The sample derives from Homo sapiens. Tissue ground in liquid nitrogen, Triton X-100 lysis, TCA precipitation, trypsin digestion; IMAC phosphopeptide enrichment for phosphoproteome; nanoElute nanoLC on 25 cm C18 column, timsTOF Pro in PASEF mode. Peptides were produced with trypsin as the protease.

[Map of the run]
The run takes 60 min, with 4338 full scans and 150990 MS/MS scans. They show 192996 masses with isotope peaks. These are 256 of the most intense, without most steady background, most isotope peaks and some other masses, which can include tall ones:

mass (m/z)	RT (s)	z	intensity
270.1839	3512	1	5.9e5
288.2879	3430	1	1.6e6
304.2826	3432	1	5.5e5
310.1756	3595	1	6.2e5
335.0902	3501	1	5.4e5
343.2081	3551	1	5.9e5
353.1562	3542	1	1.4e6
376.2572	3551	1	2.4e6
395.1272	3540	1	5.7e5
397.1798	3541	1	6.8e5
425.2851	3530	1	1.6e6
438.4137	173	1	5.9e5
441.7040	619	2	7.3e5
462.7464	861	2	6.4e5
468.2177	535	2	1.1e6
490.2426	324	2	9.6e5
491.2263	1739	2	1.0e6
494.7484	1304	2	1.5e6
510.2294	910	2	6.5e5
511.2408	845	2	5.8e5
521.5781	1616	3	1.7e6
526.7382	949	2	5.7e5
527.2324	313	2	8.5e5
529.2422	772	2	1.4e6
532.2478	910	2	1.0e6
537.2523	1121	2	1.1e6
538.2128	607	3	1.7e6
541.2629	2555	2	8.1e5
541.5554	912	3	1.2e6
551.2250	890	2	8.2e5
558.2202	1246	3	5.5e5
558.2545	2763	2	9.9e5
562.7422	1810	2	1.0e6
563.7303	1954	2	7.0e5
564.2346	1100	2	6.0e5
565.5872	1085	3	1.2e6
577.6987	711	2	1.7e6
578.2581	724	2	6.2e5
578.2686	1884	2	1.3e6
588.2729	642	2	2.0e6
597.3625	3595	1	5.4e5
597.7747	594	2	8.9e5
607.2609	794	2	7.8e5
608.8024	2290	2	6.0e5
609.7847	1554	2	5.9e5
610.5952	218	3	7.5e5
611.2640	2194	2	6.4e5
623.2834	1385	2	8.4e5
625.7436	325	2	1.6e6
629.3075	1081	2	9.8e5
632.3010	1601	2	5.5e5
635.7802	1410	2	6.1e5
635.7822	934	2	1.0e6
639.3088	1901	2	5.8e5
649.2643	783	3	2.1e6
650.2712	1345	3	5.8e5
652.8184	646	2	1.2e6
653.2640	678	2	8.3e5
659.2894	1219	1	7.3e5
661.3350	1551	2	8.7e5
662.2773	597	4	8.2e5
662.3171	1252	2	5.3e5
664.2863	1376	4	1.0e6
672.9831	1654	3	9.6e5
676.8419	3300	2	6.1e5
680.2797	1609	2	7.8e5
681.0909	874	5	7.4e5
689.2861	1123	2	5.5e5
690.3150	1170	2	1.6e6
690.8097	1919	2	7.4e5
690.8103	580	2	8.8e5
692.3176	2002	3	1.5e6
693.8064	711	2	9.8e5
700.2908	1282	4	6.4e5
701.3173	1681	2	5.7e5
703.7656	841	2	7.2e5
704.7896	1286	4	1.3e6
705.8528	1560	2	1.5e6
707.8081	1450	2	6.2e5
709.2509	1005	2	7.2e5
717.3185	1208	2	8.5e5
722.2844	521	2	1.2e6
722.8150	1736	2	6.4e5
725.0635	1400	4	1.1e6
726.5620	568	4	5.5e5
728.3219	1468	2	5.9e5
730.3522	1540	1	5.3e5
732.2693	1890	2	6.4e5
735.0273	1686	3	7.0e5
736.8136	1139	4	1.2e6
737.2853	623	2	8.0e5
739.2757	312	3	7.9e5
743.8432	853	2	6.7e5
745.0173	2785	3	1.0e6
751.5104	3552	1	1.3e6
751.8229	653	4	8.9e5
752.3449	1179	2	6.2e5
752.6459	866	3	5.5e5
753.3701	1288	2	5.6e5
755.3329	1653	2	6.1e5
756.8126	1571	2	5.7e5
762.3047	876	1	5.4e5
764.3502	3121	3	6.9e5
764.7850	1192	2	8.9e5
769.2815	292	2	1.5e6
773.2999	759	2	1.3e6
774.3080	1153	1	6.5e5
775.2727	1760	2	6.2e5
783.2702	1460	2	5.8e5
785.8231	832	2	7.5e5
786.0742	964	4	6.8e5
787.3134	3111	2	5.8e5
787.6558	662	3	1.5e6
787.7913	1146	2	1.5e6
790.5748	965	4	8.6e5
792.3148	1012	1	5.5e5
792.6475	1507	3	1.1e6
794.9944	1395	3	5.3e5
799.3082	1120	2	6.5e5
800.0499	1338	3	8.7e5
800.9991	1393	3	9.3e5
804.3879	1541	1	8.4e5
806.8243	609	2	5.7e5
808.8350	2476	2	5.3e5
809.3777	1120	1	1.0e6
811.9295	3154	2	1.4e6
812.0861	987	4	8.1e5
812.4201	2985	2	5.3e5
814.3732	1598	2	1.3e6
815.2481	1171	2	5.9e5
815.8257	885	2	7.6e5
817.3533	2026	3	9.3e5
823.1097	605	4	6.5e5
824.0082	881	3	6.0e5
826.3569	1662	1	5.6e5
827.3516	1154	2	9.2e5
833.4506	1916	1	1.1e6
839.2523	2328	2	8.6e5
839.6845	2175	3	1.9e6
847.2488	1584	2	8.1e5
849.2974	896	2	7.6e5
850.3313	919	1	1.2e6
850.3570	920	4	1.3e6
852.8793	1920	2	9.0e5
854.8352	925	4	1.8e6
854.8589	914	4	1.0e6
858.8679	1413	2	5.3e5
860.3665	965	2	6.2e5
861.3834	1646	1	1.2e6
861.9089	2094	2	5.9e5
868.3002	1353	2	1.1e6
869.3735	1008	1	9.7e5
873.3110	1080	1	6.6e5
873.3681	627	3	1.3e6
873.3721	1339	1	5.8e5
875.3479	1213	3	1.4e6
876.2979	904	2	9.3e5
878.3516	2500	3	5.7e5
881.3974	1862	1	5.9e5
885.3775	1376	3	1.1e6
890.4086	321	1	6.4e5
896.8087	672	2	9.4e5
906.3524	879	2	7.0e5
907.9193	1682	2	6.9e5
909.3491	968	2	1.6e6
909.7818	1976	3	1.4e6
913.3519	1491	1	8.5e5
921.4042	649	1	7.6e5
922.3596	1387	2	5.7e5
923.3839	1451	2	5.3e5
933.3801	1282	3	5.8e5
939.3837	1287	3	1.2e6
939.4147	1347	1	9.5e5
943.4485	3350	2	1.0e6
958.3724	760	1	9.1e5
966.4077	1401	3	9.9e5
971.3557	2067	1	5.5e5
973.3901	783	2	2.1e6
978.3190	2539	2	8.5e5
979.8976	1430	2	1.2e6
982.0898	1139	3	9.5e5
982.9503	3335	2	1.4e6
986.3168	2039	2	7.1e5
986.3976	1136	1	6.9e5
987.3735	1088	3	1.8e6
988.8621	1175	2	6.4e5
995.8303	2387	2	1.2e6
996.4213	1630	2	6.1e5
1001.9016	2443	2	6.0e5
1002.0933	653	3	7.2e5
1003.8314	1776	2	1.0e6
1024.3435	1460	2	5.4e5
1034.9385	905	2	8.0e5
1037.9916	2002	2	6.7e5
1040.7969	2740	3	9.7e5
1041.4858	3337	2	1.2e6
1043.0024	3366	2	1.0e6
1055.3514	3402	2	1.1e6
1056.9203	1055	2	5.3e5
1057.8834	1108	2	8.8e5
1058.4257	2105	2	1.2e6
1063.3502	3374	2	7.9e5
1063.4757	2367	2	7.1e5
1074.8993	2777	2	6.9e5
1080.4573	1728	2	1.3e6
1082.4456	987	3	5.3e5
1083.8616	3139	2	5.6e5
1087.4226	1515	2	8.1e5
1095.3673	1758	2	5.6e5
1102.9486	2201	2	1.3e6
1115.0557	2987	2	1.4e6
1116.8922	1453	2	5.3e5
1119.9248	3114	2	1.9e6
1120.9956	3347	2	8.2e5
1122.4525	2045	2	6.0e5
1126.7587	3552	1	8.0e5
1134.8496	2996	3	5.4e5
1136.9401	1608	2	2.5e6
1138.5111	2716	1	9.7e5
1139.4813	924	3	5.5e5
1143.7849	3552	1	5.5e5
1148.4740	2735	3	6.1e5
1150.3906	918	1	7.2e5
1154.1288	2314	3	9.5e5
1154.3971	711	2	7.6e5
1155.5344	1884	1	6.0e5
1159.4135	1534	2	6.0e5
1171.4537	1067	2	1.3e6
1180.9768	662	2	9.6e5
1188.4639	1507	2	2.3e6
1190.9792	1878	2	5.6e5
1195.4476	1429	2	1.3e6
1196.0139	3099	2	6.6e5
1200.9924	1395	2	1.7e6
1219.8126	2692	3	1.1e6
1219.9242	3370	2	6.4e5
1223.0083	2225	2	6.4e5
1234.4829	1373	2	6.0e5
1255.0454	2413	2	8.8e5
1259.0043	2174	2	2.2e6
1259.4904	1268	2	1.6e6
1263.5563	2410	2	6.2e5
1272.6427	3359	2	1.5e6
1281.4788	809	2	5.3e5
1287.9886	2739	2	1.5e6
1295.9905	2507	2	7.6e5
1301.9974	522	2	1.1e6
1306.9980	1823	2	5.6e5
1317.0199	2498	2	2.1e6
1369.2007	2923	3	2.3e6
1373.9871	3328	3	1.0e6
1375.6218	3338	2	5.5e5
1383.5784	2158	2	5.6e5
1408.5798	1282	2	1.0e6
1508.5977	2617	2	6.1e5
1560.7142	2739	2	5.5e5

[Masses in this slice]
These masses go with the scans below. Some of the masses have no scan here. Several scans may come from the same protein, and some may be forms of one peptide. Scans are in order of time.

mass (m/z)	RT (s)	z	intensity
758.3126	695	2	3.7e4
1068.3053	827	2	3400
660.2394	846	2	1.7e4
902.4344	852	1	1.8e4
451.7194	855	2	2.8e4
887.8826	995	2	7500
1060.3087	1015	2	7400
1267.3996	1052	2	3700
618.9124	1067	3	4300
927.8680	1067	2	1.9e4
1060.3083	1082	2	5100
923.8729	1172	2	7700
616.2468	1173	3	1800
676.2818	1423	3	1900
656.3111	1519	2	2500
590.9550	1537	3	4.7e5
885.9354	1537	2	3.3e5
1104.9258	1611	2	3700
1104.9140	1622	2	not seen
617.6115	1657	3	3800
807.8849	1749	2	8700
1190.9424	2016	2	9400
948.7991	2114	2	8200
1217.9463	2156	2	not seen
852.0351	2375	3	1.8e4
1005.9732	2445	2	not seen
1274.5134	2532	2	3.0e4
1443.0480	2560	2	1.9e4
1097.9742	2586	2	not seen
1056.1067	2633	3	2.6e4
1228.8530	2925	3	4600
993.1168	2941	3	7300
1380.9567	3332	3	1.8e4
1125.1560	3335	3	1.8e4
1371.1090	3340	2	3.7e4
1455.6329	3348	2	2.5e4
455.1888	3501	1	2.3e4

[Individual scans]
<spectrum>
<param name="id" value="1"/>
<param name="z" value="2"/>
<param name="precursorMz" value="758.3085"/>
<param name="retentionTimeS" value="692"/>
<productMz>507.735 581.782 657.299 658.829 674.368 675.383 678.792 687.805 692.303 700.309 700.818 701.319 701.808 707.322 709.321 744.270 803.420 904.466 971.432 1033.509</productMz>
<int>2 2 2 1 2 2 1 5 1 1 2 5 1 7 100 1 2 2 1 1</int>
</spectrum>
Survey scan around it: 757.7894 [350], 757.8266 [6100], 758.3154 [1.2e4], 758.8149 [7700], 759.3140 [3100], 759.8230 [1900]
Top hit: AS(ph)DEETEKVEGNK
Posterior probability: 0.95
From: Eukaryotic translation initiation factor 5B (EIF5B, O60841)
Interpreted peaks: 581.782 -> y10(2+); 709.321 -> precursor-H3PO4(2+); 744.270 -> b7-H3PO4; 803.420 -> y7; 904.466 -> y8; 971.432 -> b9-H3PO4; 1033.509 -> y9

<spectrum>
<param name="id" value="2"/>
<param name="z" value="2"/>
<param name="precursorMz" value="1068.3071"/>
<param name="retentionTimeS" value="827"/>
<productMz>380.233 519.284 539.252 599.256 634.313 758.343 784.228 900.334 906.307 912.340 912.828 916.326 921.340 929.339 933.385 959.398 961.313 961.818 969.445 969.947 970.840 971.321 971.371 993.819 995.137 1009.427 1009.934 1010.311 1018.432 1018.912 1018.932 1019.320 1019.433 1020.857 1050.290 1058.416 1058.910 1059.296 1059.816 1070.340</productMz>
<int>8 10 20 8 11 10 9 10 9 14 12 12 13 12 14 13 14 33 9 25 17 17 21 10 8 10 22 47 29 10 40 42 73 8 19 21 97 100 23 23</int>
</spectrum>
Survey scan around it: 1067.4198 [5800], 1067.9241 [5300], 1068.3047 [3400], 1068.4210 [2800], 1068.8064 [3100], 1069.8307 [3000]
Top hit: EM(ox)S(ph)S(ph)DSEYDS(ph)DDDRTK
Posterior probability: 0.25
Competing matches: EM(ox)S(ph)SDS(ph)EYDS(ph)DDDRTK - 0.15; EM(ox)SS(ph)DS(ph)EYDS(ph)DDDRTK - 0.15; EM(ox)SS(ph)DSEY(ph)DS(ph)DDDRTK - 0.05
The doubt is over which residue is modified.
From: Eukaryotic translation initiation factor 5B (EIF5B, O60841), if the peptide is right
Interpreted peaks, assuming the first: 519.284 -> y4; 634.313 -> y5; 916.326 -> y7; 933.385 -> y8-H3PO4; 1019.320 -> precursor-H3PO4(2+); 1059.296 -> precursor-H2O(2+)

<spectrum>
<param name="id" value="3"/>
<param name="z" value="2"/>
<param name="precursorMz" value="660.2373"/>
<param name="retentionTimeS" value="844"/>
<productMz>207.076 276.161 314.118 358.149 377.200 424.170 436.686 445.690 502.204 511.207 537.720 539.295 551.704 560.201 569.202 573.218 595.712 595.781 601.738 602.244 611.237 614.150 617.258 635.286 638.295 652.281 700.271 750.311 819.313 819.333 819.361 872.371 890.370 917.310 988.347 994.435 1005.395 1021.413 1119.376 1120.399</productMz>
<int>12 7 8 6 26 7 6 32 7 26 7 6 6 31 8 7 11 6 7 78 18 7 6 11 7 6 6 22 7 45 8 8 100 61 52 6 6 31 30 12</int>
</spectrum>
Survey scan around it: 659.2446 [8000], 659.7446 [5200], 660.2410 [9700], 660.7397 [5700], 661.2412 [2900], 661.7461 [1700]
Top hit: EAMAS(ph)DEETEK
Posterior probability: 0.99
From: Eukaryotic translation initiation factor 5B (EIF5B, O60841)
Interpreted peaks: 276.161 -> y2; 314.118 -> b3-H2O; 377.200 -> y3; 445.690 -> y8-H3PO4(2+); 511.207 -> y9-H3PO4(2+); 560.201 -> y9(2+); 595.712 -> y10(2+); 635.286 -> y5; 750.311 -> y6; 819.333 -> y7-H3PO4; 890.370 -> y8-H3PO4; 917.310 -> y7; 988.347 -> y8; 1021.413 -> y9-H3PO4; 1119.376 -> y9

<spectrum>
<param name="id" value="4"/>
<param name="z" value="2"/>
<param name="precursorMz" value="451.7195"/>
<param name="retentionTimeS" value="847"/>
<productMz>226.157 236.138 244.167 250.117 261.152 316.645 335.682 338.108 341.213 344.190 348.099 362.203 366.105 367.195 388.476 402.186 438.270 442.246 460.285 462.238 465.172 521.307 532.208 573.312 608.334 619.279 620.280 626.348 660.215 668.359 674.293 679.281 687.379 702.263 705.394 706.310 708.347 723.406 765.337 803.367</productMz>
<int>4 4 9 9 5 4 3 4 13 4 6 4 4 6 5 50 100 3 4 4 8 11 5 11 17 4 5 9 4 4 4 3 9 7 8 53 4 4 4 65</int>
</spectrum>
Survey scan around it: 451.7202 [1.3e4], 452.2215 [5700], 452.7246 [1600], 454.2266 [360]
Top hit: VPST(ph)PPPK
Posterior probability: 0.98
From: Splicing factor, arginine/serine-rich 19 (SCAF1, Q9H7N4)
Interpreted peaks: 244.167 -> y2; 261.152 -> y5-H3PO4(2+); 341.213 -> y3; 366.105 -> internal PST(ph); 367.195 -> b4-H3PO4; 402.186 -> y7(2+); 438.270 -> y4; 465.172 -> b4; 521.307 -> y5-H3PO4; 608.334 -> y6-H3PO4; 619.279 -> y5; 705.394 -> y7-H3PO4; 706.310 -> y6; 803.367 -> y7

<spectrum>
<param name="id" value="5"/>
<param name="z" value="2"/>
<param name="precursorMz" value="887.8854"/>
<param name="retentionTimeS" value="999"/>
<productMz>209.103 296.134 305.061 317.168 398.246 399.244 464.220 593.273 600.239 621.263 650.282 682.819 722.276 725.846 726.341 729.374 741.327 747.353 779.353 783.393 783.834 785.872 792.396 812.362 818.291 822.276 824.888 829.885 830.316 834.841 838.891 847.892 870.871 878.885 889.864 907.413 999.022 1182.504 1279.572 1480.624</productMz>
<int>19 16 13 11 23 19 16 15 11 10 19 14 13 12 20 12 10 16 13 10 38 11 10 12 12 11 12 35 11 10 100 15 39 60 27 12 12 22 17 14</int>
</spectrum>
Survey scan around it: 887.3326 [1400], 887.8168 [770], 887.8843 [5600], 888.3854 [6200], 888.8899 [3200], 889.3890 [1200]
Top hit: AHSPAEGASVESSS(ph)PGPK
Posterior probability: 0.50
Competing matches: AHSPAEGASVES(ph)SSPGPK - 0.20; AHSPAEGASVESS(ph)SPGPK - 0.15
The doubt is over which residue is modified.
From: Folliculin (FLCN, Q8NFG4)
Interpreted peaks, assuming the first: 209.103 -> b2; 296.134 -> b3; 398.246 -> y4; 464.220 -> b5; 593.273 -> b6; 650.282 -> b7; 722.276 -> y7-NH3; 783.834 -> y16(2+); 838.891 -> precursor-H3PO4(2+); 878.885 -> precursor-H2O(2+); 907.413 -> b10; 1182.504 -> y12; 1279.572 -> b14-H3PO4

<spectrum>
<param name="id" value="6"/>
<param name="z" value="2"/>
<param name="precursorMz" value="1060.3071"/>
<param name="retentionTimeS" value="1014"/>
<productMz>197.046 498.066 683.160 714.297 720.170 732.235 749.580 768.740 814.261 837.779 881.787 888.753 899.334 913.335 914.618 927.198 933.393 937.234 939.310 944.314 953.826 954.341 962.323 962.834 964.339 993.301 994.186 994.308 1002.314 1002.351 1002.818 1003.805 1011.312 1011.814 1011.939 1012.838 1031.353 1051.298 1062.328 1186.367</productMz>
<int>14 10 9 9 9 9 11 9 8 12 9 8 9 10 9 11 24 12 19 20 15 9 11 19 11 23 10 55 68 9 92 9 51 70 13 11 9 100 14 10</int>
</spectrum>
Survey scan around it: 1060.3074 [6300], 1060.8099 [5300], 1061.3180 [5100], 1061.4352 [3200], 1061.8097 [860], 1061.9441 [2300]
Top hit: no peptide assigned

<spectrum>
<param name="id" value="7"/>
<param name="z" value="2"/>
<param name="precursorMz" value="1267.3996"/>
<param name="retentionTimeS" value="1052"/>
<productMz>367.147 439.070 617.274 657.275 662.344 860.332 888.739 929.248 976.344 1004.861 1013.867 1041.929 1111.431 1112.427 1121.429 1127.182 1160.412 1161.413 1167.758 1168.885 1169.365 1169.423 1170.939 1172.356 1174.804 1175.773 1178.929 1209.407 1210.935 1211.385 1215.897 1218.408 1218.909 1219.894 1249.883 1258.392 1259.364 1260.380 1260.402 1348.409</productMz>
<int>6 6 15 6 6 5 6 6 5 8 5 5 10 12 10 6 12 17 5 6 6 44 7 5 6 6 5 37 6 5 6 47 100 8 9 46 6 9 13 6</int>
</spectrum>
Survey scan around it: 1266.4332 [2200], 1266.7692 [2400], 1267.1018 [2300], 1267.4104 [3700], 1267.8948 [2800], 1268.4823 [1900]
Top hit: no reliable match

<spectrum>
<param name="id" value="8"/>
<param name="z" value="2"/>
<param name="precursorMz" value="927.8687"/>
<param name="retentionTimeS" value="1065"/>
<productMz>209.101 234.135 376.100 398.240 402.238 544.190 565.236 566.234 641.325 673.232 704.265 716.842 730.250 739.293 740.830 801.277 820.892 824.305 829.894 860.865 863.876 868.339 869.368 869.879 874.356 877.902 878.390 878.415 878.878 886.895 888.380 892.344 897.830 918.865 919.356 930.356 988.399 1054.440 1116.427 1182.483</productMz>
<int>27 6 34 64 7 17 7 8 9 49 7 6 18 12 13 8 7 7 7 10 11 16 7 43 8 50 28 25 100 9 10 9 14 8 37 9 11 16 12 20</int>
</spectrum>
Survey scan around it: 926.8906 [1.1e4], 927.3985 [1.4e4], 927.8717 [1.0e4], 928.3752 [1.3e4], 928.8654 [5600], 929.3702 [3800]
Top hit: AHS(ph)PAEGASVESSS(ph)PGPK
Posterior probability: 0.90
Competing matches: AHS(ph)PAEGASVESS(ph)SPGPK - 0.05
The doubt is over which residue is modified.
From: Folliculin (FLCN, Q8NFG4)
Interpreted peaks, assuming the first: 209.101 -> b2; 376.100 -> b3; 398.240 -> y4; 544.190 -> b5; 565.236 -> y5; 641.325 -> y7-H3PO4; 673.232 -> b6; 730.250 -> b7; 739.293 -> y7; 801.277 -> b8; 868.339 -> y8; 878.878 -> precursor-H3PO4(2+); 892.344 -> y17(2+); 918.865 -> precursor-H2O(2+); 919.356 -> precursor-NH3(2+); 1054.440 -> y10; 1116.427 -> b11; 1182.483 -> y12

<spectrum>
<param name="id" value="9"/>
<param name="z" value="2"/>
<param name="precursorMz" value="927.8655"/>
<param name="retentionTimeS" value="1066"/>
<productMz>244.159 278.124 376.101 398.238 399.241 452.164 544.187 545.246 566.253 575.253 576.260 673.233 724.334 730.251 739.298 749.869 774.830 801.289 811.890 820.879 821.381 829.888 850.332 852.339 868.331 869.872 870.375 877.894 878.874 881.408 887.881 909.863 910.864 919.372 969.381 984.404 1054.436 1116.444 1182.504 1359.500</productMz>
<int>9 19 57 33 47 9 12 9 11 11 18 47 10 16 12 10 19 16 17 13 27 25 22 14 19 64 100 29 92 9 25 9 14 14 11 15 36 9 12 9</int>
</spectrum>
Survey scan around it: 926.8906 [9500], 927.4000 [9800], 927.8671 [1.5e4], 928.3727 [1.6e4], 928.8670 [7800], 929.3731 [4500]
Same precursor as scan 8 and at about the same time. Recurring here: that scan's b7, b8, b11, y4, y7, y8, y10 and y12.
Top hit: AHS(ph)PAEGASVESSS(ph)PGPK
Posterior probability: 0.65
Competing matches: AHS(ph)PAEGASVESS(ph)SPGPK - 0.25; AHS(ph)PAEGASVES(ph)SSPGPK - 0.10
The doubt is over which residue is modified.
From: Folliculin (FLCN, Q8NFG4)
Interpreted peaks, assuming the first: 278.124 -> b3-H3PO4; 376.101 -> b3; 398.238 -> y4; 544.187 -> b5; 575.253 -> b6-H3PO4; 673.233 -> b6; 730.251 -> b7; 739.298 -> y7; 774.830 -> y16-H3PO4(2+); 801.289 -> b8; 850.332 -> y8-H2O; 868.331 -> y8; 878.874 -> precursor-H3PO4(2+); 969.381 -> b10-H2O; 1054.436 -> y10; 1116.444 -> b11; 1182.504 -> y12; 1359.500 -> b14-H3PO4

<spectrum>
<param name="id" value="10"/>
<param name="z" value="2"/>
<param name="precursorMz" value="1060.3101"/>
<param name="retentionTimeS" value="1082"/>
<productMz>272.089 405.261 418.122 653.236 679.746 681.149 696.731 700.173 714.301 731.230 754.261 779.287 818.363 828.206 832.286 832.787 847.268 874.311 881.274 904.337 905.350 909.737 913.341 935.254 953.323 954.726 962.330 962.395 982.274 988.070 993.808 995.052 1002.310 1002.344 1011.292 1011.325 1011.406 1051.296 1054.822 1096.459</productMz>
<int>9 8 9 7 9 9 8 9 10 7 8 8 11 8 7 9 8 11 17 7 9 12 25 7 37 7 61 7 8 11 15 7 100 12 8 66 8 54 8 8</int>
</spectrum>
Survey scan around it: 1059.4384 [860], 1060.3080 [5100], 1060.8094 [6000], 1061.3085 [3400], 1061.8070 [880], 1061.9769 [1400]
Top hit: EMSS(ph)DS(ph)EYDS(ph)DDDRTK
Posterior probability: 0.20
Competing matches: EMSS(ph)DS(ph)EYDSDDDRT(ph)K - 0.15; EMSS(ph)DSEY(ph)DSDDDRT(ph)K - 0.10; EMS(ph)SDS(ph)EYDS(ph)DDDRTK - 0.10
The doubt is over which residue is modified.
From: Eukaryotic translation initiation factor 5B (EIF5B, O60841), if the peptide is right
Interpreted peaks, assuming the first: 653.236 -> y10-H2O(2+); 754.261 -> y12-H3PO4(2+); 818.363 -> y7-H3PO4; 828.206 -> b7-H3PO4; 881.274 -> y14-H3PO4(2+); 1011.325 -> precursor-H3PO4(2+); 1051.296 -> precursor-H2O(2+); 1096.459 -> y9-H3PO4

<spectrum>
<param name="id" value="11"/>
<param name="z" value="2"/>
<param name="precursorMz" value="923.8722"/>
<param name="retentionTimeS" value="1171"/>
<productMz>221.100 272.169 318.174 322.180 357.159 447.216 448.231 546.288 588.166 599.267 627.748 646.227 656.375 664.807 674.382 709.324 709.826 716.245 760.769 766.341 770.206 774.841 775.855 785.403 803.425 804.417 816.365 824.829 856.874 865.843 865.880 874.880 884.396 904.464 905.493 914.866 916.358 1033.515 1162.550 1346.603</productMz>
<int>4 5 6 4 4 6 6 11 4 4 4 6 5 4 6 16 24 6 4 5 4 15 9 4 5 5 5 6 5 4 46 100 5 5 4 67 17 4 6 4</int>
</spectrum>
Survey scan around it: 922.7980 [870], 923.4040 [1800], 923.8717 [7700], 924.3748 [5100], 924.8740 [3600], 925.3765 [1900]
Compared with scan 1, this peptide measures about 331.13 Da heavier. Recurring here: that scan's y7, y8 and y9.
Top hit: EAMAS(ph)DEETEKVEGNK
Posterior probability: 0.99
From: Eukaryotic translation initiation factor 5B (EIF5B, O60841)
Interpreted peaks: 318.174 -> y3; 447.216 -> y4; 546.288 -> y5; 656.375 -> y6-H2O; 674.382 -> y6; 709.324 -> y13-H3PO4(2+); 709.826 -> y13-H3PO4(2+) isotope; 716.245 -> b7-H3PO4; 774.841 -> y14-H3PO4(2+); 785.403 -> y7-H2O; 803.425 -> y7; 874.880 -> precursor-H3PO4(2+); 904.464 -> y8; 914.866 -> precursor-H2O(2+); 1033.515 -> y9; 1162.550 -> y10; 1346.603 -> y12-H3PO4

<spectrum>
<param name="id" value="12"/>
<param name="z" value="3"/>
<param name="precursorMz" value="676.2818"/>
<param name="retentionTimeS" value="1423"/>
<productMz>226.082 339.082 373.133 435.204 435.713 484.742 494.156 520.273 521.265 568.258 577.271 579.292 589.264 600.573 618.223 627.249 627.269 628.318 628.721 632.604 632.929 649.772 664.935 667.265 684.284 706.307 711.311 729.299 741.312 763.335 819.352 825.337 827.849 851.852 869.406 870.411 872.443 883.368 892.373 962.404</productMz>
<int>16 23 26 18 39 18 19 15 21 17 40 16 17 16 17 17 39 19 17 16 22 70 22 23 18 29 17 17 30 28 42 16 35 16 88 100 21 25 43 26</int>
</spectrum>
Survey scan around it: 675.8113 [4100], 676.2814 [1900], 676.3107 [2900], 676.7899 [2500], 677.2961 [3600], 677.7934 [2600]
Top hit: NEEENIY(ph)SVPHDSTQGK
Posterior probability: 0.99
From: Rho GTPase-activating protein 35 (ARHGAP35, Q9NRY4)
Interpreted peaks: 226.082 -> b2-H2O; 373.133 -> b3; 435.204 -> y8(2+); 484.742 -> y9(2+); 520.273 -> y5; 649.772 -> y11(2+); 706.307 -> y12(2+); 729.299 -> b6; 763.335 -> y13(2+); 819.352 -> y14-NH3(2+); 827.849 -> y14(2+); 869.406 -> y8; 883.368 -> y15-H2O(2+); 892.373 -> y15(2+)

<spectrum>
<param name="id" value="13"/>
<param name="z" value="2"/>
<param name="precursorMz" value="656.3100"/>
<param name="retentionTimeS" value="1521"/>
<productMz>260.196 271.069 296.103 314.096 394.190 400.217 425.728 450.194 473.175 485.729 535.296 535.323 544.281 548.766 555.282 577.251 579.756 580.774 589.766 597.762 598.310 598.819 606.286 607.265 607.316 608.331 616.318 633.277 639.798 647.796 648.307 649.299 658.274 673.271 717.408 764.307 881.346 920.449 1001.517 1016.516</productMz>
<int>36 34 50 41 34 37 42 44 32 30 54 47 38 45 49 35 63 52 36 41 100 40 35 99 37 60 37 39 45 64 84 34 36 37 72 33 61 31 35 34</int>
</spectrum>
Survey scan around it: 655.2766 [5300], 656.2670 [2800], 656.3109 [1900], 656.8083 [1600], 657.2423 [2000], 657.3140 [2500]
Top hit: unidentified

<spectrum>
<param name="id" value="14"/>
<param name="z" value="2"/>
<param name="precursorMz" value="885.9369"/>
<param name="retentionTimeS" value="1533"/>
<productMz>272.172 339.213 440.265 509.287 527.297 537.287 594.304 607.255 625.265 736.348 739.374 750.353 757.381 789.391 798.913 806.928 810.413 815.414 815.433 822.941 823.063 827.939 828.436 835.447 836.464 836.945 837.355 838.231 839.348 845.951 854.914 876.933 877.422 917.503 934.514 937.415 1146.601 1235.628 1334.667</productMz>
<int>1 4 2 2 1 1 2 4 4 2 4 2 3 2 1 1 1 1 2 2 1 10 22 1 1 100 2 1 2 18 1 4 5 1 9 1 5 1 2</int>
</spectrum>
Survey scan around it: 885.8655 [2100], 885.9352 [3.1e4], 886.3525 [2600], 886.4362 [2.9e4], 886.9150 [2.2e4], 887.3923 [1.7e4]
Top hit: RLS(ph)TSPDVIQGHQPR
Posterior probability: 0.95
From: Ubiquitin-conjugating enzyme E2 J1 (UBE2J1, Q9Y385)
Interpreted peaks: 272.172 -> y2; 339.213 -> b3-H3PO4; 440.265 -> b4-H3PO4; 527.297 -> b5-H3PO4; 537.287 -> y4; 594.304 -> y5; 607.255 -> b5-H2O; 625.265 -> b5; 739.374 -> b7-H3PO4; 750.353 -> b13(2+); 835.447 -> y7; 836.945 -> precursor-H3PO4(2+); 837.355 -> b7; 876.933 -> precursor-H2O(2+); 877.422 -> precursor-NH3(2+); 917.503 -> y8-NH3; 934.514 -> y8; 1146.601 -> y10; 1334.667 -> y12

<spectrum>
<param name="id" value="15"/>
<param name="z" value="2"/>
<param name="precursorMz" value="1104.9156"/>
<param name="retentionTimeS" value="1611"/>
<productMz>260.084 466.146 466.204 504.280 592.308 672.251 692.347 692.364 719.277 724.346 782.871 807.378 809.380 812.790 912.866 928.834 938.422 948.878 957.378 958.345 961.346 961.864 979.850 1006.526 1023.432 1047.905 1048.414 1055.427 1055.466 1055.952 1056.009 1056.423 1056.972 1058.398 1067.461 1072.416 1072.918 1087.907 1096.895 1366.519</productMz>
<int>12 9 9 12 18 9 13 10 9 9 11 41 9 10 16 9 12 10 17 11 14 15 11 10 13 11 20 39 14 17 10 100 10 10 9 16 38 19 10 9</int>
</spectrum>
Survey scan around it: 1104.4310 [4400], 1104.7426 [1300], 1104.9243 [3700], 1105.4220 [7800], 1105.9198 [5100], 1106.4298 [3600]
Top hit: AQSNGSGNGS(ph)DSEMDTSSLER
Posterior probability: 0.45
Competing matches: AQSNGSGNGSDS(ph)EMDTSSLER - 0.35; AQSNGS(ph)GNGSDSEMDTSSLER - 0.10
The doubt is over which residue is modified.
From: Rho GTPase-activating protein 35 (ARHGAP35, Q9NRY4)
Interpreted peaks, assuming the first: 504.280 -> y4; 692.364 -> y6; 807.378 -> y7; 912.866 -> y18-H3PO4(2+); 938.422 -> y8; 957.378 -> b11-H3PO4; 961.864 -> y18(2+); 1055.952 -> precursor-H3PO4(2+); 1067.461 -> y9

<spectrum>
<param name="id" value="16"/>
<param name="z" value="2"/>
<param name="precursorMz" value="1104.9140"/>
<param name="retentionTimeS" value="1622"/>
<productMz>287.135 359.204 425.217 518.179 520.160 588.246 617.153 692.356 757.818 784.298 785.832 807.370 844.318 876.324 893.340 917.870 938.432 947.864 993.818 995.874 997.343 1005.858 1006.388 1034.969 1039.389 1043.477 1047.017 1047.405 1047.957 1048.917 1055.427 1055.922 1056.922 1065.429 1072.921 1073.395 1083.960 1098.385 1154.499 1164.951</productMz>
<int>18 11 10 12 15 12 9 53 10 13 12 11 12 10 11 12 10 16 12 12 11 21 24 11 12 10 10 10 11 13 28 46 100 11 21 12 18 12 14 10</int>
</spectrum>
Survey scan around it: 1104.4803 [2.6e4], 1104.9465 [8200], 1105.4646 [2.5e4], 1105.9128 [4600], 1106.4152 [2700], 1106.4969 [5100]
Top hit: AQSNGSGNGS(ph)DSEMDTSSLER
Posterior probability: 0.60
Competing matches: AQSNGS(ph)GNGSDSEMDTSSLER - 0.25
The doubt is over which residue is modified.
From: Rho GTPase-activating protein 35 (ARHGAP35, Q9NRY4)
Interpreted peaks, assuming the first: 287.135 -> b3; 692.356 -> y6; 876.324 -> y16(2+); 938.432 -> y8; 1055.922 -> precursor-H3PO4(2+); 1154.499 -> y10

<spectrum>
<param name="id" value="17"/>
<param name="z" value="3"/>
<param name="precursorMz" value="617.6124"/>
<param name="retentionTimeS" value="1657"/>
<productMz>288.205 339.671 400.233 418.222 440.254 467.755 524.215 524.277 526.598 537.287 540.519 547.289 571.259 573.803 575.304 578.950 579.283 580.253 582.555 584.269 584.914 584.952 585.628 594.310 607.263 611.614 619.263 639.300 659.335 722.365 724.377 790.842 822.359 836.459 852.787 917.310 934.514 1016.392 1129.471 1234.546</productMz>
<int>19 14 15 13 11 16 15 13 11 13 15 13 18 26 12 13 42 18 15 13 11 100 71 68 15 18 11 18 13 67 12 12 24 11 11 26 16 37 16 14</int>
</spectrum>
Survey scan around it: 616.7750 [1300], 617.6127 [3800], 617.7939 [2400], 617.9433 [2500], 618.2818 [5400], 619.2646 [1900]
Compared with scan 14, the neutral mass is about 79.96 Da heavier. Shared peaks include that scan's y4, y5 and y8. Moved by the same mass: scan 14's b7 to 917.310.
Top hit: RLS(ph)TS(ph)PDVIQGHQPR
Posterior probability: 0.65
Competing matches: RLST(ph)S(ph)PDVIQGHQPR - 0.30
The doubt is over which residue is modified.
From: Ubiquitin-conjugating enzyme E2 J1 (UBE2J1, Q9Y385)
Interpreted peaks, assuming the first: 400.233 -> y3; 418.222 -> y7(2+); 440.254 -> b4-H3PO4; 537.287 -> y4; 573.803 -> y10(2+); 584.952 -> precursor-H3PO4(3+); 594.310 -> y5; 607.263 -> b5-H3PO4; 611.614 -> precursor-H2O(3+); 722.365 -> y6; 917.310 -> b7; 934.514 -> y8; 1016.392 -> b8; 1129.471 -> b9

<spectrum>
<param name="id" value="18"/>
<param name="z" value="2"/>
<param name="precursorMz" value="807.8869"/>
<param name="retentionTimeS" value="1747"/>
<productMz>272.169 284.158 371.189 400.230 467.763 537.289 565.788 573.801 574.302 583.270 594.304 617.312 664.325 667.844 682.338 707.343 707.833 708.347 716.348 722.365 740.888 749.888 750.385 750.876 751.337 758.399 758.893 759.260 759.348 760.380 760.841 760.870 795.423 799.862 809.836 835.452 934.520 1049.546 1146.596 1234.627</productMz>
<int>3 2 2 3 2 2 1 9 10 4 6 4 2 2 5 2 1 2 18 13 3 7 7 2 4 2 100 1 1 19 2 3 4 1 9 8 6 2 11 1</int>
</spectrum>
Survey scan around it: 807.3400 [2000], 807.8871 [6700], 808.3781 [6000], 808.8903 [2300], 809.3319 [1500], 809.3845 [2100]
Compared with scan 14, this peptide measures about 156.10 Da lighter. The peaks in common include that scan's y2, y4, y5, y7, y8 and y10.
Top hit: LS(ph)TSPDVIQGHQPR
Posterior probability: 0.75
Competing matches: LST(ph)SPDVIQGHQPR - 0.15; LSTS(ph)PDVIQGHQPR - 0.05
The doubt is over which residue is modified.
From: Ubiquitin-conjugating enzyme E2 J1 (UBE2J1, Q9Y385)
Interpreted peaks, assuming the first: 272.169 -> y2; 284.158 -> b3-H3PO4; 371.189 -> b4-H3PO4; 400.230 -> y3; 467.763 -> y8(2+); 537.289 -> y4; 573.801 -> y10(2+); 574.302 -> y10(2+) isotope; 583.270 -> b6-H3PO4; 594.304 -> y5; 617.312 -> y11(2+); 667.844 -> y12(2+); 682.338 -> b7-H3PO4; 722.365 -> y6; 751.337 -> y13(2+); 758.893 -> precursor-H3PO4(2+); 795.423 -> b8-H3PO4; 835.452 -> y7; 934.520 -> y8; 1049.546 -> y9; 1146.596 -> y10

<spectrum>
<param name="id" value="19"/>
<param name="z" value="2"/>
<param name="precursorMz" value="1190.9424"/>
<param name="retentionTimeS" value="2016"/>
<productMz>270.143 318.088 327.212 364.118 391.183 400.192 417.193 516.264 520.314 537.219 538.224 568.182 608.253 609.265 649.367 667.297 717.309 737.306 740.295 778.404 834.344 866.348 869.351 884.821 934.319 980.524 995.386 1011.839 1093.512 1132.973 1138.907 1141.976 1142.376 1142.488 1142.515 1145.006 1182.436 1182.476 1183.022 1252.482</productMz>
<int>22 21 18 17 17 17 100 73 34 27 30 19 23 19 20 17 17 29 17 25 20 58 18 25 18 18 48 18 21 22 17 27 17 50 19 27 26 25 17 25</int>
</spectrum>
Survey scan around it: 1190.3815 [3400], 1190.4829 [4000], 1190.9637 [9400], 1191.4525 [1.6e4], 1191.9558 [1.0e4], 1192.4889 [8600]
Top hit: SSIEVS(ph)DDTDQEEEEAC(cam)MAR
Posterior probability: 0.55
Competing matches: SSIEVSDDT(ph)DQEEEEAC(cam)MAR - 0.35
The doubt is over which residue is modified.
From: Myelin protein zero-like protein 3 (MPZL3, Q6UWV2)
Interpreted peaks, assuming the first: 270.143 -> b3-H2O; 417.193 -> b4; 516.264 -> b5; 537.219 -> y4; 608.253 -> y5; 737.306 -> y6; 866.348 -> y7; 995.386 -> y8; 1138.907 -> y19-NH3(2+); 1141.976 -> precursor-H3PO4(2+); 1142.488 -> precursor-H3PO4(2+) isotope; 1182.436 -> precursor-NH3(2+); 1252.482 -> y10

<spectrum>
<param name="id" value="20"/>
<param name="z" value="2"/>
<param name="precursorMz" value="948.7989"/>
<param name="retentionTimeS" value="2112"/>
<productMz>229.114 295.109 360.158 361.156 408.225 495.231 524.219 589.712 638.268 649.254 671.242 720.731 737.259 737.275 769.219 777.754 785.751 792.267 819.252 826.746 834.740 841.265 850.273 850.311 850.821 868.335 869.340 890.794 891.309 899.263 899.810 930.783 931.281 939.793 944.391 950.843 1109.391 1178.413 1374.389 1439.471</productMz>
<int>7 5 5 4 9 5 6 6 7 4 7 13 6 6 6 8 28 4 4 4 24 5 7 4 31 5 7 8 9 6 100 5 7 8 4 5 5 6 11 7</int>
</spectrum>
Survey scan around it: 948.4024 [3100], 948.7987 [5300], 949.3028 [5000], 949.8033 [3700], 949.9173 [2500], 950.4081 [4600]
Top hit: VEMYS(ph)GS(ph)DDDDDFNK
Posterior probability: 0.65
Competing matches: VEMY(ph)SGS(ph)DDDDDFNK - 0.20; VEMY(ph)S(ph)GSDDDDDFNK - 0.10
The doubt is over which residue is modified.
From: Eukaryotic translation initiation factor 5B (EIF5B, O60841)
Interpreted peaks, assuming the first: 295.109 -> internal MY; 360.158 -> b3; 408.225 -> y3; 638.268 -> y5; 649.254 -> b6-H3PO4; 769.219 -> y12(2+); 785.751 -> y13-H3PO4(2+); 834.740 -> y13(2+); 850.273 -> y14-H3PO4(2+); 850.311 -> y7-H2O; 868.335 -> y7; 899.263 -> y14(2+); 899.810 -> precursor-H3PO4(2+); 931.281 -> b8-H3PO4; 939.793 -> precursor-H2O(2+); 1109.391 -> y10-H3PO4; 1374.389 -> y11; 1439.471 -> y12-H3PO4

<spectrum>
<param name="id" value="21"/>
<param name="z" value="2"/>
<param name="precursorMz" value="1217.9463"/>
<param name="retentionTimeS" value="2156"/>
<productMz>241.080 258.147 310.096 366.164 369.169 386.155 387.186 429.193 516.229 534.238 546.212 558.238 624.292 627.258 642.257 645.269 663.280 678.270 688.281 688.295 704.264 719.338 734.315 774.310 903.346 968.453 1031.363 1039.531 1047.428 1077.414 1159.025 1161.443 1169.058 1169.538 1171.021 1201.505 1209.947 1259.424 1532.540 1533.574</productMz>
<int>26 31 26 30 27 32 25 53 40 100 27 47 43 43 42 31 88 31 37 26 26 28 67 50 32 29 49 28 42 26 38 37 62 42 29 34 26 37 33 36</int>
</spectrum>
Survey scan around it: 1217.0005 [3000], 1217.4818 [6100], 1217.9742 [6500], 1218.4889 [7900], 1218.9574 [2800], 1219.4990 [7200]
Top hit: ADLEEESESWDNS(ph)EAEEEEK
Posterior probability: 0.90
From: Folliculin (FLCN, Q8NFG4)
Interpreted peaks: 258.147 -> y2-H2O; 387.186 -> y3-H2O; 429.193 -> b4; 516.229 -> y4-H2O; 534.238 -> y4; 558.238 -> b5; 645.269 -> y5-H2O; 663.280 -> y5; 734.315 -> y6; 774.310 -> b7; 903.346 -> b8; 1161.443 -> y10-H3PO4; 1259.424 -> y10; 1532.540 -> y12

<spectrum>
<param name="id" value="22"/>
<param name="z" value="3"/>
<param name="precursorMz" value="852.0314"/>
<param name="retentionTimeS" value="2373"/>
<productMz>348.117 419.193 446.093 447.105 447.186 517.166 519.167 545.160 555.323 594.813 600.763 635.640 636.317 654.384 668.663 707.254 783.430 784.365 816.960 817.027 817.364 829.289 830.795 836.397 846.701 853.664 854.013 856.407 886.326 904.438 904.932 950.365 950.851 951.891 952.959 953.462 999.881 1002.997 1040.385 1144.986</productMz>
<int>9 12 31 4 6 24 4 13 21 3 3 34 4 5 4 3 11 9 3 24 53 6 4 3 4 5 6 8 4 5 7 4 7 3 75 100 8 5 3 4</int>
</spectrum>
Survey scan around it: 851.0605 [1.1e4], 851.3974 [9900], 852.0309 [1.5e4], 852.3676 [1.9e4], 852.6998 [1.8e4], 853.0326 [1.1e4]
Top hit: no peptide assigned

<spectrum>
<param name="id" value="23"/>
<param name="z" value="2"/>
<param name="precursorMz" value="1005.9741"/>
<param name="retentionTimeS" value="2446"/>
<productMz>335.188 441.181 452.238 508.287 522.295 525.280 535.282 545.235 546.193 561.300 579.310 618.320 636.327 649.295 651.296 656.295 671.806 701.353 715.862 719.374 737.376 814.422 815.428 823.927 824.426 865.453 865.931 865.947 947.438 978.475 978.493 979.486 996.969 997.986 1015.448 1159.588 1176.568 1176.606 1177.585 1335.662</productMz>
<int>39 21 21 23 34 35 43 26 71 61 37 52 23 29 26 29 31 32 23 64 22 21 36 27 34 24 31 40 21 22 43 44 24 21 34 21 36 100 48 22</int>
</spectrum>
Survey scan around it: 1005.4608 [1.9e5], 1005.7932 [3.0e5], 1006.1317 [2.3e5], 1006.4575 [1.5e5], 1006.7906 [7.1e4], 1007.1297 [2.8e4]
Top hit: PSTPT(ph)LGTPTPQTMSVSTK
Posterior probability: 0.45
Competing matches: PSTPTLGT(ph)PTPQTMSVSTK - 0.20; PST(ph)PTLGTPTPQTMSVSTK - 0.15; PS(ph)TPTLGTPTPQTMSVSTK - 0.10
The doubt is over which residue is modified.
From: Transcription initiation factor TFIID subunit 9 (TAF9, Q16594)
Interpreted peaks, assuming the first: 335.188 -> y3; 545.235 -> internal PQTMS; 546.193 -> b5-H2O; 579.310 -> b6-H3PO4; 636.327 -> b7-H3PO4; 715.862 -> y14-NH3(2+); 737.376 -> b8-H3PO4; 814.422 -> y16-H3PO4(2+); 978.493 -> y9; 996.969 -> precursor-H2O(2+); 1015.448 -> b10-H2O; 1159.588 -> y11-NH3; 1176.606 -> y11

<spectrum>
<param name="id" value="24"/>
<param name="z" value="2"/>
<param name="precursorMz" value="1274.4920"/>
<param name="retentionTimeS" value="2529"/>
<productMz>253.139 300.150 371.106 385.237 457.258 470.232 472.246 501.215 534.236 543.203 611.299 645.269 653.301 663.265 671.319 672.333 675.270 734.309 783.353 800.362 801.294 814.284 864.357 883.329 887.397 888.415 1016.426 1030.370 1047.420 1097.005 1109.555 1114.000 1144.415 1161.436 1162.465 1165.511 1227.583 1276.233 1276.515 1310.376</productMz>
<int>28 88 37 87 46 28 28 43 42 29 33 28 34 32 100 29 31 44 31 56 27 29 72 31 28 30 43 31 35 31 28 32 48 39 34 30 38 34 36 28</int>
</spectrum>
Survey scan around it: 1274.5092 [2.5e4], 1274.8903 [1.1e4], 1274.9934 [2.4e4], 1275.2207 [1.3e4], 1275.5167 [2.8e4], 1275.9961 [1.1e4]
Compared with scan 21, this peptide measures about 113.09 Da heavier. Shared peaks include scan 21's y4, y5 and y6. Moved by the same mass: scan 21's b5 to 671.319 (b6 here), b7 to 887.397 (b8 here), b8 to 1016.426 (b9 here).
Top hit: LADLEEESESWDNS(ph)EAEEEEK
Posterior probability: 0.75
Competing matches: LADLEEESES(ph)WDNSEAEEEEK - 0.20
The doubt is over which residue is modified.
From: Folliculin (FLCN, Q8NFG4)
Interpreted peaks, assuming the first: 300.150 -> b3; 501.215 -> internal LEEE; 534.236 -> y4; 645.269 -> y5-H2O; 653.301 -> b6-H2O; 663.265 -> y5; 671.319 -> b6; 734.309 -> y6; 800.362 -> b7; 887.397 -> b8; 1016.426 -> b9; 1030.370 -> y8; 1144.415 -> y9; 1161.436 -> y10-H3PO4

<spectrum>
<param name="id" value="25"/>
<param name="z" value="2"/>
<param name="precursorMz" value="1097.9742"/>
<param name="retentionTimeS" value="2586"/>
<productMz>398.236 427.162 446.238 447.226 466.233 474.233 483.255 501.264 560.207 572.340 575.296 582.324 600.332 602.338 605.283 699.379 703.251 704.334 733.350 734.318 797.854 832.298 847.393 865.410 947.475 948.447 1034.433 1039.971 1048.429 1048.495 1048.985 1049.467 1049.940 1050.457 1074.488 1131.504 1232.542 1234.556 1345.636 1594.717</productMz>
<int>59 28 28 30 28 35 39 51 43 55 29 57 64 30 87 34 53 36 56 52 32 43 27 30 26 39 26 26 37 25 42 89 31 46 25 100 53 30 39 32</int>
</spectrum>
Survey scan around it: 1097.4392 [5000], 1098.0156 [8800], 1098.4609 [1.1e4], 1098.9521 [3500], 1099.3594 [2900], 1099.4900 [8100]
Top hit: EPVS(ph)PMELTGPEDGAASSGAGR
Posterior probability: 0.90
From: Lysine-specific demethylase 4B (KDM4B, O94953)
Interpreted peaks: 447.226 -> y5; 703.251 -> b6-H2O; 733.350 -> y9; 832.298 -> b7-H2O; 865.410 -> b8-H3PO4; 1048.985 -> precursor-H3PO4(2+); 1074.488 -> y12; 1131.504 -> y13; 1232.542 -> y14; 1345.636 -> y15

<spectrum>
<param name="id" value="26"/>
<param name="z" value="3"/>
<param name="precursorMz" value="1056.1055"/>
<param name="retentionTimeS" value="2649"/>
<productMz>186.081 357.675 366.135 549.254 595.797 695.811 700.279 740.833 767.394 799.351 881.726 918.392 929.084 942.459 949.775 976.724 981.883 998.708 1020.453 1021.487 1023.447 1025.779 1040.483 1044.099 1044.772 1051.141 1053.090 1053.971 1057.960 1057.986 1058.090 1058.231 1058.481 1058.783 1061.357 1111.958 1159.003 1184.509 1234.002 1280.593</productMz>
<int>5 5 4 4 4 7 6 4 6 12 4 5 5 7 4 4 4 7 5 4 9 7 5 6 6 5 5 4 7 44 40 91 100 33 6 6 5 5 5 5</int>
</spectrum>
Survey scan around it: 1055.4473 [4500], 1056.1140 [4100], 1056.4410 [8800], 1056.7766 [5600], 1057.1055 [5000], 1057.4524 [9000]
Top hit: NIIEATHM(ox)YDNAAEAC(cam)STTEEVFNS(ph)PR
Posterior probability: 0.60
From: Rho GTPase-activating protein 35 (ARHGAP35, Q9NRY4), if the peptide is right
Interpreted peaks: 700.279 -> y5; 799.351 -> y6; 981.883 -> y17(2+); 1023.447 -> precursor-H3PO4(3+); 1111.958 -> y19-H2O(2+); 1184.509 -> b21(2+); 1234.002 -> b22(2+)

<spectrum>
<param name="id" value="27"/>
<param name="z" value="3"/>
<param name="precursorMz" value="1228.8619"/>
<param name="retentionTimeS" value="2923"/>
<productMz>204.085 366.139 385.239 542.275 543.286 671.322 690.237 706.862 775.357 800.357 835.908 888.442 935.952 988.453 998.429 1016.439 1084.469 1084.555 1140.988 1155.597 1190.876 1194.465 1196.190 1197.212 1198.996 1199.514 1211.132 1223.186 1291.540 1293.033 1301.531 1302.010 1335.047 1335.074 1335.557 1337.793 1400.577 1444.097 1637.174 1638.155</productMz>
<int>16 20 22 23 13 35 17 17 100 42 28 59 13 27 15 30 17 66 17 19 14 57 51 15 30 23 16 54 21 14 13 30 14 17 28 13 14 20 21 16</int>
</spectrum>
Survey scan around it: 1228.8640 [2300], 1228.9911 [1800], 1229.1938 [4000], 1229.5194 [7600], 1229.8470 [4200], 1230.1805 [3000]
Top hit: LADLEEESESWDNS(ph)EAEEEEKAPVLPESTEGR
Posterior probability: 0.85
From: Folliculin (FLCN, Q8NFG4)
Interpreted peaks: 542.275 -> b5; 671.322 -> b6; 706.862 -> y13(2+); 775.357 -> y7; 800.357 -> b7; 835.908 -> y15(2+); 888.442 -> y8; 935.952 -> y17(2+); 998.429 -> b9-H2O; 1016.439 -> b9; 1084.555 -> y10; 1140.988 -> y20(2+); 1155.597 -> y11; 1196.190 -> precursor-H3PO4(3+); 1223.186 -> precursor-NH3(3+); 1291.540 -> y22(2+); 1335.074 -> y23(2+)

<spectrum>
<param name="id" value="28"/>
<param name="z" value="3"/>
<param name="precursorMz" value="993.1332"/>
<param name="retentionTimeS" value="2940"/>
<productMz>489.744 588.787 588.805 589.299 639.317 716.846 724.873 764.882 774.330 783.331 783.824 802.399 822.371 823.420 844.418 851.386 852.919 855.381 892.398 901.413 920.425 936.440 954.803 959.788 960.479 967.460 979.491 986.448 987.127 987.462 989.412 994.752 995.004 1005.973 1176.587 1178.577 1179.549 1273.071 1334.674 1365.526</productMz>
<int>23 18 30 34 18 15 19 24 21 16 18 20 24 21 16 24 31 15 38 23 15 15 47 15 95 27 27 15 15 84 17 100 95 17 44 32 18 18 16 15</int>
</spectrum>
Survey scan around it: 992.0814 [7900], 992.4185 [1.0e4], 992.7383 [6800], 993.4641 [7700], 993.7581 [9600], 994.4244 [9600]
Top hit: LSVGS(ph)VTSRPST(ph)PTLGTPTPQTMSVSTK
Posterior probability: 0.25
Competing matches: LS(ph)VGSVTSRPST(ph)PTLGTPTPQTMSVSTK - 0.15; LSVGS(ph)VTSRPS(ph)TPTLGTPTPQTMSVSTK - 0.15; LS(ph)VGSVTSRPS(ph)TPTLGTPTPQTMSVSTK - 0.10
The doubt is over which residue is modified.
From: Transcription initiation factor TFIID subunit 9 (TAF9, Q16594), if the peptide is right
Interpreted peaks, assuming the first: 489.744 -> y9(2+); 588.805 -> y11(2+); 639.317 -> y12(2+); 716.846 -> b14-H3PO4(2+); 822.371 -> b15(2+); 823.420 -> y16(2+); 892.398 -> b17-H2O(2+); 901.413 -> b17(2+); 960.479 -> precursor-H3PO4(3+); 967.460 -> b9; 987.127 -> precursor-H2O(3+); 987.462 -> precursor-NH3(3+); 1005.973 -> y19(2+); 1176.587 -> y11; 1334.674 -> y13

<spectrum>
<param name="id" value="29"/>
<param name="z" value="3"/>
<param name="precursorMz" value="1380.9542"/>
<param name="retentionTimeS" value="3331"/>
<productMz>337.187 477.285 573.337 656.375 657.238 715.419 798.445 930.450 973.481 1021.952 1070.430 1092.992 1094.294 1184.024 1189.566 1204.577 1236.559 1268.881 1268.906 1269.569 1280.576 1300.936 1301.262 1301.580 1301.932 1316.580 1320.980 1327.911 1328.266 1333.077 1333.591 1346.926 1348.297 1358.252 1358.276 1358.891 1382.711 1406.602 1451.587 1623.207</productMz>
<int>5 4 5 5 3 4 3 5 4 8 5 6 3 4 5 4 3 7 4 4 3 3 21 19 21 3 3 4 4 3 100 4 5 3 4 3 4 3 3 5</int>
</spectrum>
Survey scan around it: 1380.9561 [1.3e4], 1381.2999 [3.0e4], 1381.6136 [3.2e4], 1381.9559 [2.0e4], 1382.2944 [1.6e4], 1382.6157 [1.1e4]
Top hit: AAPPPPALT(ph)PDSQTVDSSC(cam)KTPEVSFLPEEAT(ph)EEAGVR
Posterior probability: 0.15
Competing matches: AAPPPPALT(ph)PDS(ph)QTVDSSC(cam)KTPEVSFLPEEATEEAGVR - 0.10; AAPPPPALT(ph)PDSQTVDSSC(cam)KT(ph)PEVSFLPEEATEEAGVR - 0.05
The doubt is over which residue is modified.
From: Splicing factor, arginine/serine-rich 19 (SCAF1, Q9H7N4), if the peptide is right
Interpreted peaks, assuming the first: 337.187 -> b4; 715.419 -> b8; 798.445 -> b9-H3PO4; 1092.992 -> b21-NH3(2+); 1333.591 -> y36(3+); 1348.297 -> precursor-H3PO4(3+); 1623.207 -> y29(2+)

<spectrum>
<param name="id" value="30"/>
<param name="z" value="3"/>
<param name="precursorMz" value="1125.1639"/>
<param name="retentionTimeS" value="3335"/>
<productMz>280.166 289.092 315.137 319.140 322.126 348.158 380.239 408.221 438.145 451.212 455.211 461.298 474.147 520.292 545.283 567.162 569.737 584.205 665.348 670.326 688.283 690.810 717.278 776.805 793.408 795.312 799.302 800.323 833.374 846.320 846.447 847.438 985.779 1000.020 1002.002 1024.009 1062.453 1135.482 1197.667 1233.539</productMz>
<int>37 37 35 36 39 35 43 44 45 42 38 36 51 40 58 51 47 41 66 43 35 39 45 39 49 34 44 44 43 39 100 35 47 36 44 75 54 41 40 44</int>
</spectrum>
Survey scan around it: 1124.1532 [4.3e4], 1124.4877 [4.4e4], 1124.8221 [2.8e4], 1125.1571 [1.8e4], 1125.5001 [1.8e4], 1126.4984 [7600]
Top hit: EPLPVEQDDDIEVIVDETSDHTEETS(ph)PVR
Posterior probability: 0.45
Competing matches: EPLPVEQDDDIEVIVDETSDHTEET(ph)SPVR - 0.10
The doubt is over which residue is modified.
From: Autophagy-related protein 16-1 (ATG16L1, Q676U5), if the peptide is right
Interpreted peaks, assuming the first: 665.348 -> b6; 793.408 -> b7; 1135.482 -> y9; 1233.539 -> y21(2+)

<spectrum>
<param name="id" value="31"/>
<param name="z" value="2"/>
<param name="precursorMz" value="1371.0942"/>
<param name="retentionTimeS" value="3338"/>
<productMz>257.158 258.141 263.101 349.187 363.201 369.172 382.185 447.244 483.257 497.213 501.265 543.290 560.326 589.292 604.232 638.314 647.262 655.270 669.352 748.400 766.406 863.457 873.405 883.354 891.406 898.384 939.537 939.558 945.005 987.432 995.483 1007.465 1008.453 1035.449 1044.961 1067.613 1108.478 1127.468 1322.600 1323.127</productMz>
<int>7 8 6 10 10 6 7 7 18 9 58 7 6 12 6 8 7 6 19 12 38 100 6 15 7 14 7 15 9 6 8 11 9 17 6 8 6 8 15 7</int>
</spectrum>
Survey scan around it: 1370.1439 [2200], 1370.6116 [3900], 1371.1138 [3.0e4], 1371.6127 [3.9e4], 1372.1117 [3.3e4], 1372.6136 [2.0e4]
Top hit: FDIYDPFHPTDEAYS(ph)PPPAPEQK
Posterior probability: 0.70
Competing matches: FDIYDPFHPT(ph)DEAYSPPPAPEQK - 0.20
The doubt is over which residue is modified.
From: Splicing factor, arginine/serine-rich 19 (SCAF1, Q9H7N4)
Interpreted peaks, assuming the first: 257.158 -> y2-H2O; 258.141 -> y2-NH3; 263.101 -> b2; 363.201 -> internal PPPA; 382.185 -> internal PFH; 483.257 -> y4-H2O; 497.213 -> internal DPFH; 501.265 -> y4; 589.292 -> internal PPPAPE; 669.352 -> y6; 748.400 -> y7-H2O; 766.406 -> y7; 863.457 -> y8; 873.405 -> y16-H3PO4(2+); 898.384 -> b7; 1035.449 -> b8

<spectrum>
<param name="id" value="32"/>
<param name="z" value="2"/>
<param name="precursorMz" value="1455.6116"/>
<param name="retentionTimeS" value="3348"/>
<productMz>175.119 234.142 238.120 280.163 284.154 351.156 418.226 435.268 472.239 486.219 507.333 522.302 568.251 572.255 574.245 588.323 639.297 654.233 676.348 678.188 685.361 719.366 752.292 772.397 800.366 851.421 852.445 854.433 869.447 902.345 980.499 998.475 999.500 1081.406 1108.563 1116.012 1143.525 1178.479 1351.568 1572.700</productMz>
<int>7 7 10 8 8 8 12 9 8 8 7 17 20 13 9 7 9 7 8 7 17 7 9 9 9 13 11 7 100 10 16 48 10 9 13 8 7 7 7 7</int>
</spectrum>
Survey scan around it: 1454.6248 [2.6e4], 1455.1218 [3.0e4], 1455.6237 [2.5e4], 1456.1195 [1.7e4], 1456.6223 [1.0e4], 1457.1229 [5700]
Top hit: AGS(ph)PLC(cam)NSNLQDSEEDIEPSYSLFR at M+2
Posterior probability: 0.55
Competing matches: AGSPLC(cam)NSNLQDS(ph)EEDIEPSYSLFR at M+2 - 0.25; AGSPLC(cam)NS(ph)NLQDSEEDIEPSYSLFR at M+2 - 0.05
The doubt is over which residue is modified.
From: Rho GTPase-activating protein 35 (ARHGAP35, Q9NRY4)
Interpreted peaks, assuming the first: 175.119 -> y1; 435.268 -> y3; 522.302 -> y4; 568.251 -> b6-H3PO4; 685.361 -> y5; 772.397 -> y6; 869.447 -> y7; 998.475 -> y8

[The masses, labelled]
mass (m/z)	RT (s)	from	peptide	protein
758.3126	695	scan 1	AS(ph)DEETEKVEGNK	EIF5B
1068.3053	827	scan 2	EM(ox)S(ph)S(ph)DSEYDS(ph)DDDRTK (only a guess)	EIF5B, if the peptide is right
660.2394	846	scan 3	EAMAS(ph)DEETEK	EIF5B
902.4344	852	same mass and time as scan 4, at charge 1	VPST(ph)PPPK	SCAF1
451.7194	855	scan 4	VPST(ph)PPPK	SCAF1
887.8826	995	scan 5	AHSPAEGASVESSS(ph)PGPK (site uncertain)	FLCN
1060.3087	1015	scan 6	unlabelled	-
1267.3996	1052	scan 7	unlabelled	-
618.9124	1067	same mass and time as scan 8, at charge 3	AHS(ph)PAEGASVESSS(ph)PGPK (site uncertain)	FLCN
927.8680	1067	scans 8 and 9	AHS(ph)PAEGASVESSS(ph)PGPK (site uncertain)	FLCN
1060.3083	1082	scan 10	EMSS(ph)DS(ph)EYDS(ph)DDDRTK (only a guess)	EIF5B, if the peptide is right
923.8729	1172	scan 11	EAMAS(ph)DEETEKVEGNK	EIF5B
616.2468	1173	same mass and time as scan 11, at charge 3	EAMAS(ph)DEETEKVEGNK	EIF5B
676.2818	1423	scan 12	NEEENIY(ph)SVPHDSTQGK	ARHGAP35
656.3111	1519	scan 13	unlabelled	-
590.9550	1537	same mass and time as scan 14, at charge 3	RLS(ph)TSPDVIQGHQPR	UBE2J1
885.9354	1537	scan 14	RLS(ph)TSPDVIQGHQPR	UBE2J1
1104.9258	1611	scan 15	AQSNGSGNGS(ph)DSEMDTSSLER (site uncertain)	ARHGAP35
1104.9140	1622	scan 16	AQSNGSGNGS(ph)DSEMDTSSLER (site uncertain)	ARHGAP35
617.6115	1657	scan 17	RLS(ph)TS(ph)PDVIQGHQPR (site uncertain)	UBE2J1
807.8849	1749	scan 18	LS(ph)TSPDVIQGHQPR (site uncertain)	UBE2J1
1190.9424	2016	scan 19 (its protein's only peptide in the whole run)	SSIEVS(ph)DDTDQEEEEAC(cam)MAR (site uncertain)	MPZL3 (rests on one peptide)
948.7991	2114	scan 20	VEMYS(ph)GS(ph)DDDDDFNK (site uncertain)	EIF5B
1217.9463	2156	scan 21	ADLEEESESWDNS(ph)EAEEEEK	FLCN
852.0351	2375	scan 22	unlabelled	-
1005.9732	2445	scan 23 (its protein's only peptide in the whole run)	PSTPT(ph)LGTPTPQTMSVSTK (site uncertain)	TAF9 (rests on one peptide)
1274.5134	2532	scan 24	LADLEEESESWDNS(ph)EAEEEEK (site uncertain)	FLCN
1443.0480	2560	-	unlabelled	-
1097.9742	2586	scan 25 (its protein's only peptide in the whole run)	EPVS(ph)PMELTGPEDGAASSGAGR	KDM4B (rests on one peptide)
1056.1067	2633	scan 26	NIIEATHM(ox)YDNAAEAC(cam)STTEEVFNS(ph)PR (uncertain)	ARHGAP35, if the peptide is right
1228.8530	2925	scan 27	LADLEEESESWDNS(ph)EAEEEEKAPVLPESTEGR	FLCN
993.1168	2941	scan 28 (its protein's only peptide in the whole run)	LSVGS(ph)VTSRPST(ph)PTLGTPTPQTMSVSTK (only a guess)	TAF9, if the peptide is right (rests on one peptide)
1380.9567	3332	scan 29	AAPPPPALT(ph)PDSQTVDSSC(cam)KTPEVSFLPEEAT(ph)EEAGVR (only a guess)	SCAF1, if the peptide is right
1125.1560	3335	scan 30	EPLPVEQDDDIEVIVDETSDHTEETS(ph)PVR (only a guess)	ATG16L1, if the peptide is right
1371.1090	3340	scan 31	FDIYDPFHPTDEAYS(ph)PPPAPEQK (site uncertain)	SCAF1
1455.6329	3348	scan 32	AGS(ph)PLC(cam)NSNLQDSEEDIEPSYSLFR at M+2 (site uncertain)	ARHGAP35
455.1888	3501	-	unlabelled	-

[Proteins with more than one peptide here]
- Scans 1, 3, 11 and 20: 4 peptides of Eukaryotic translation initiation factor 5B (EIF5B, O60841). These scans cover residues 131-145 and 507-522 of its 1220 residues. Scans 2 and 10 may belong here too.
- Scans 4 and 31: 2 peptides of Splicing factor, arginine/serine-rich 19 (SCAF1, Q9H7N4). These scans cover residues 225-247 and 973-980 of its 1312 residues. Scan 29 may belong here too.
- Scans 5, 8, 9, 21, 24 and 27: 4 peptides of Folliculin (FLCN, Q8NFG4). These scans cover residues 60-77 and 289-320 of its 579 residues.
- Scans 12, 15, 16 and 32: 3 peptides of Rho GTPase-activating protein 35 (ARHGAP35, Q9NRY4). These scans cover residues 973-997, 1099-1115 and 1125-1145 of its 1499 residues. Scan 26 may belong here too.
- Scans 14, 17 and 18: 2 peptides of Ubiquitin-conjugating enzyme E2 J1 (UBE2J1, Q9Y385). These scans cover residues 264-278 of its 318 residues.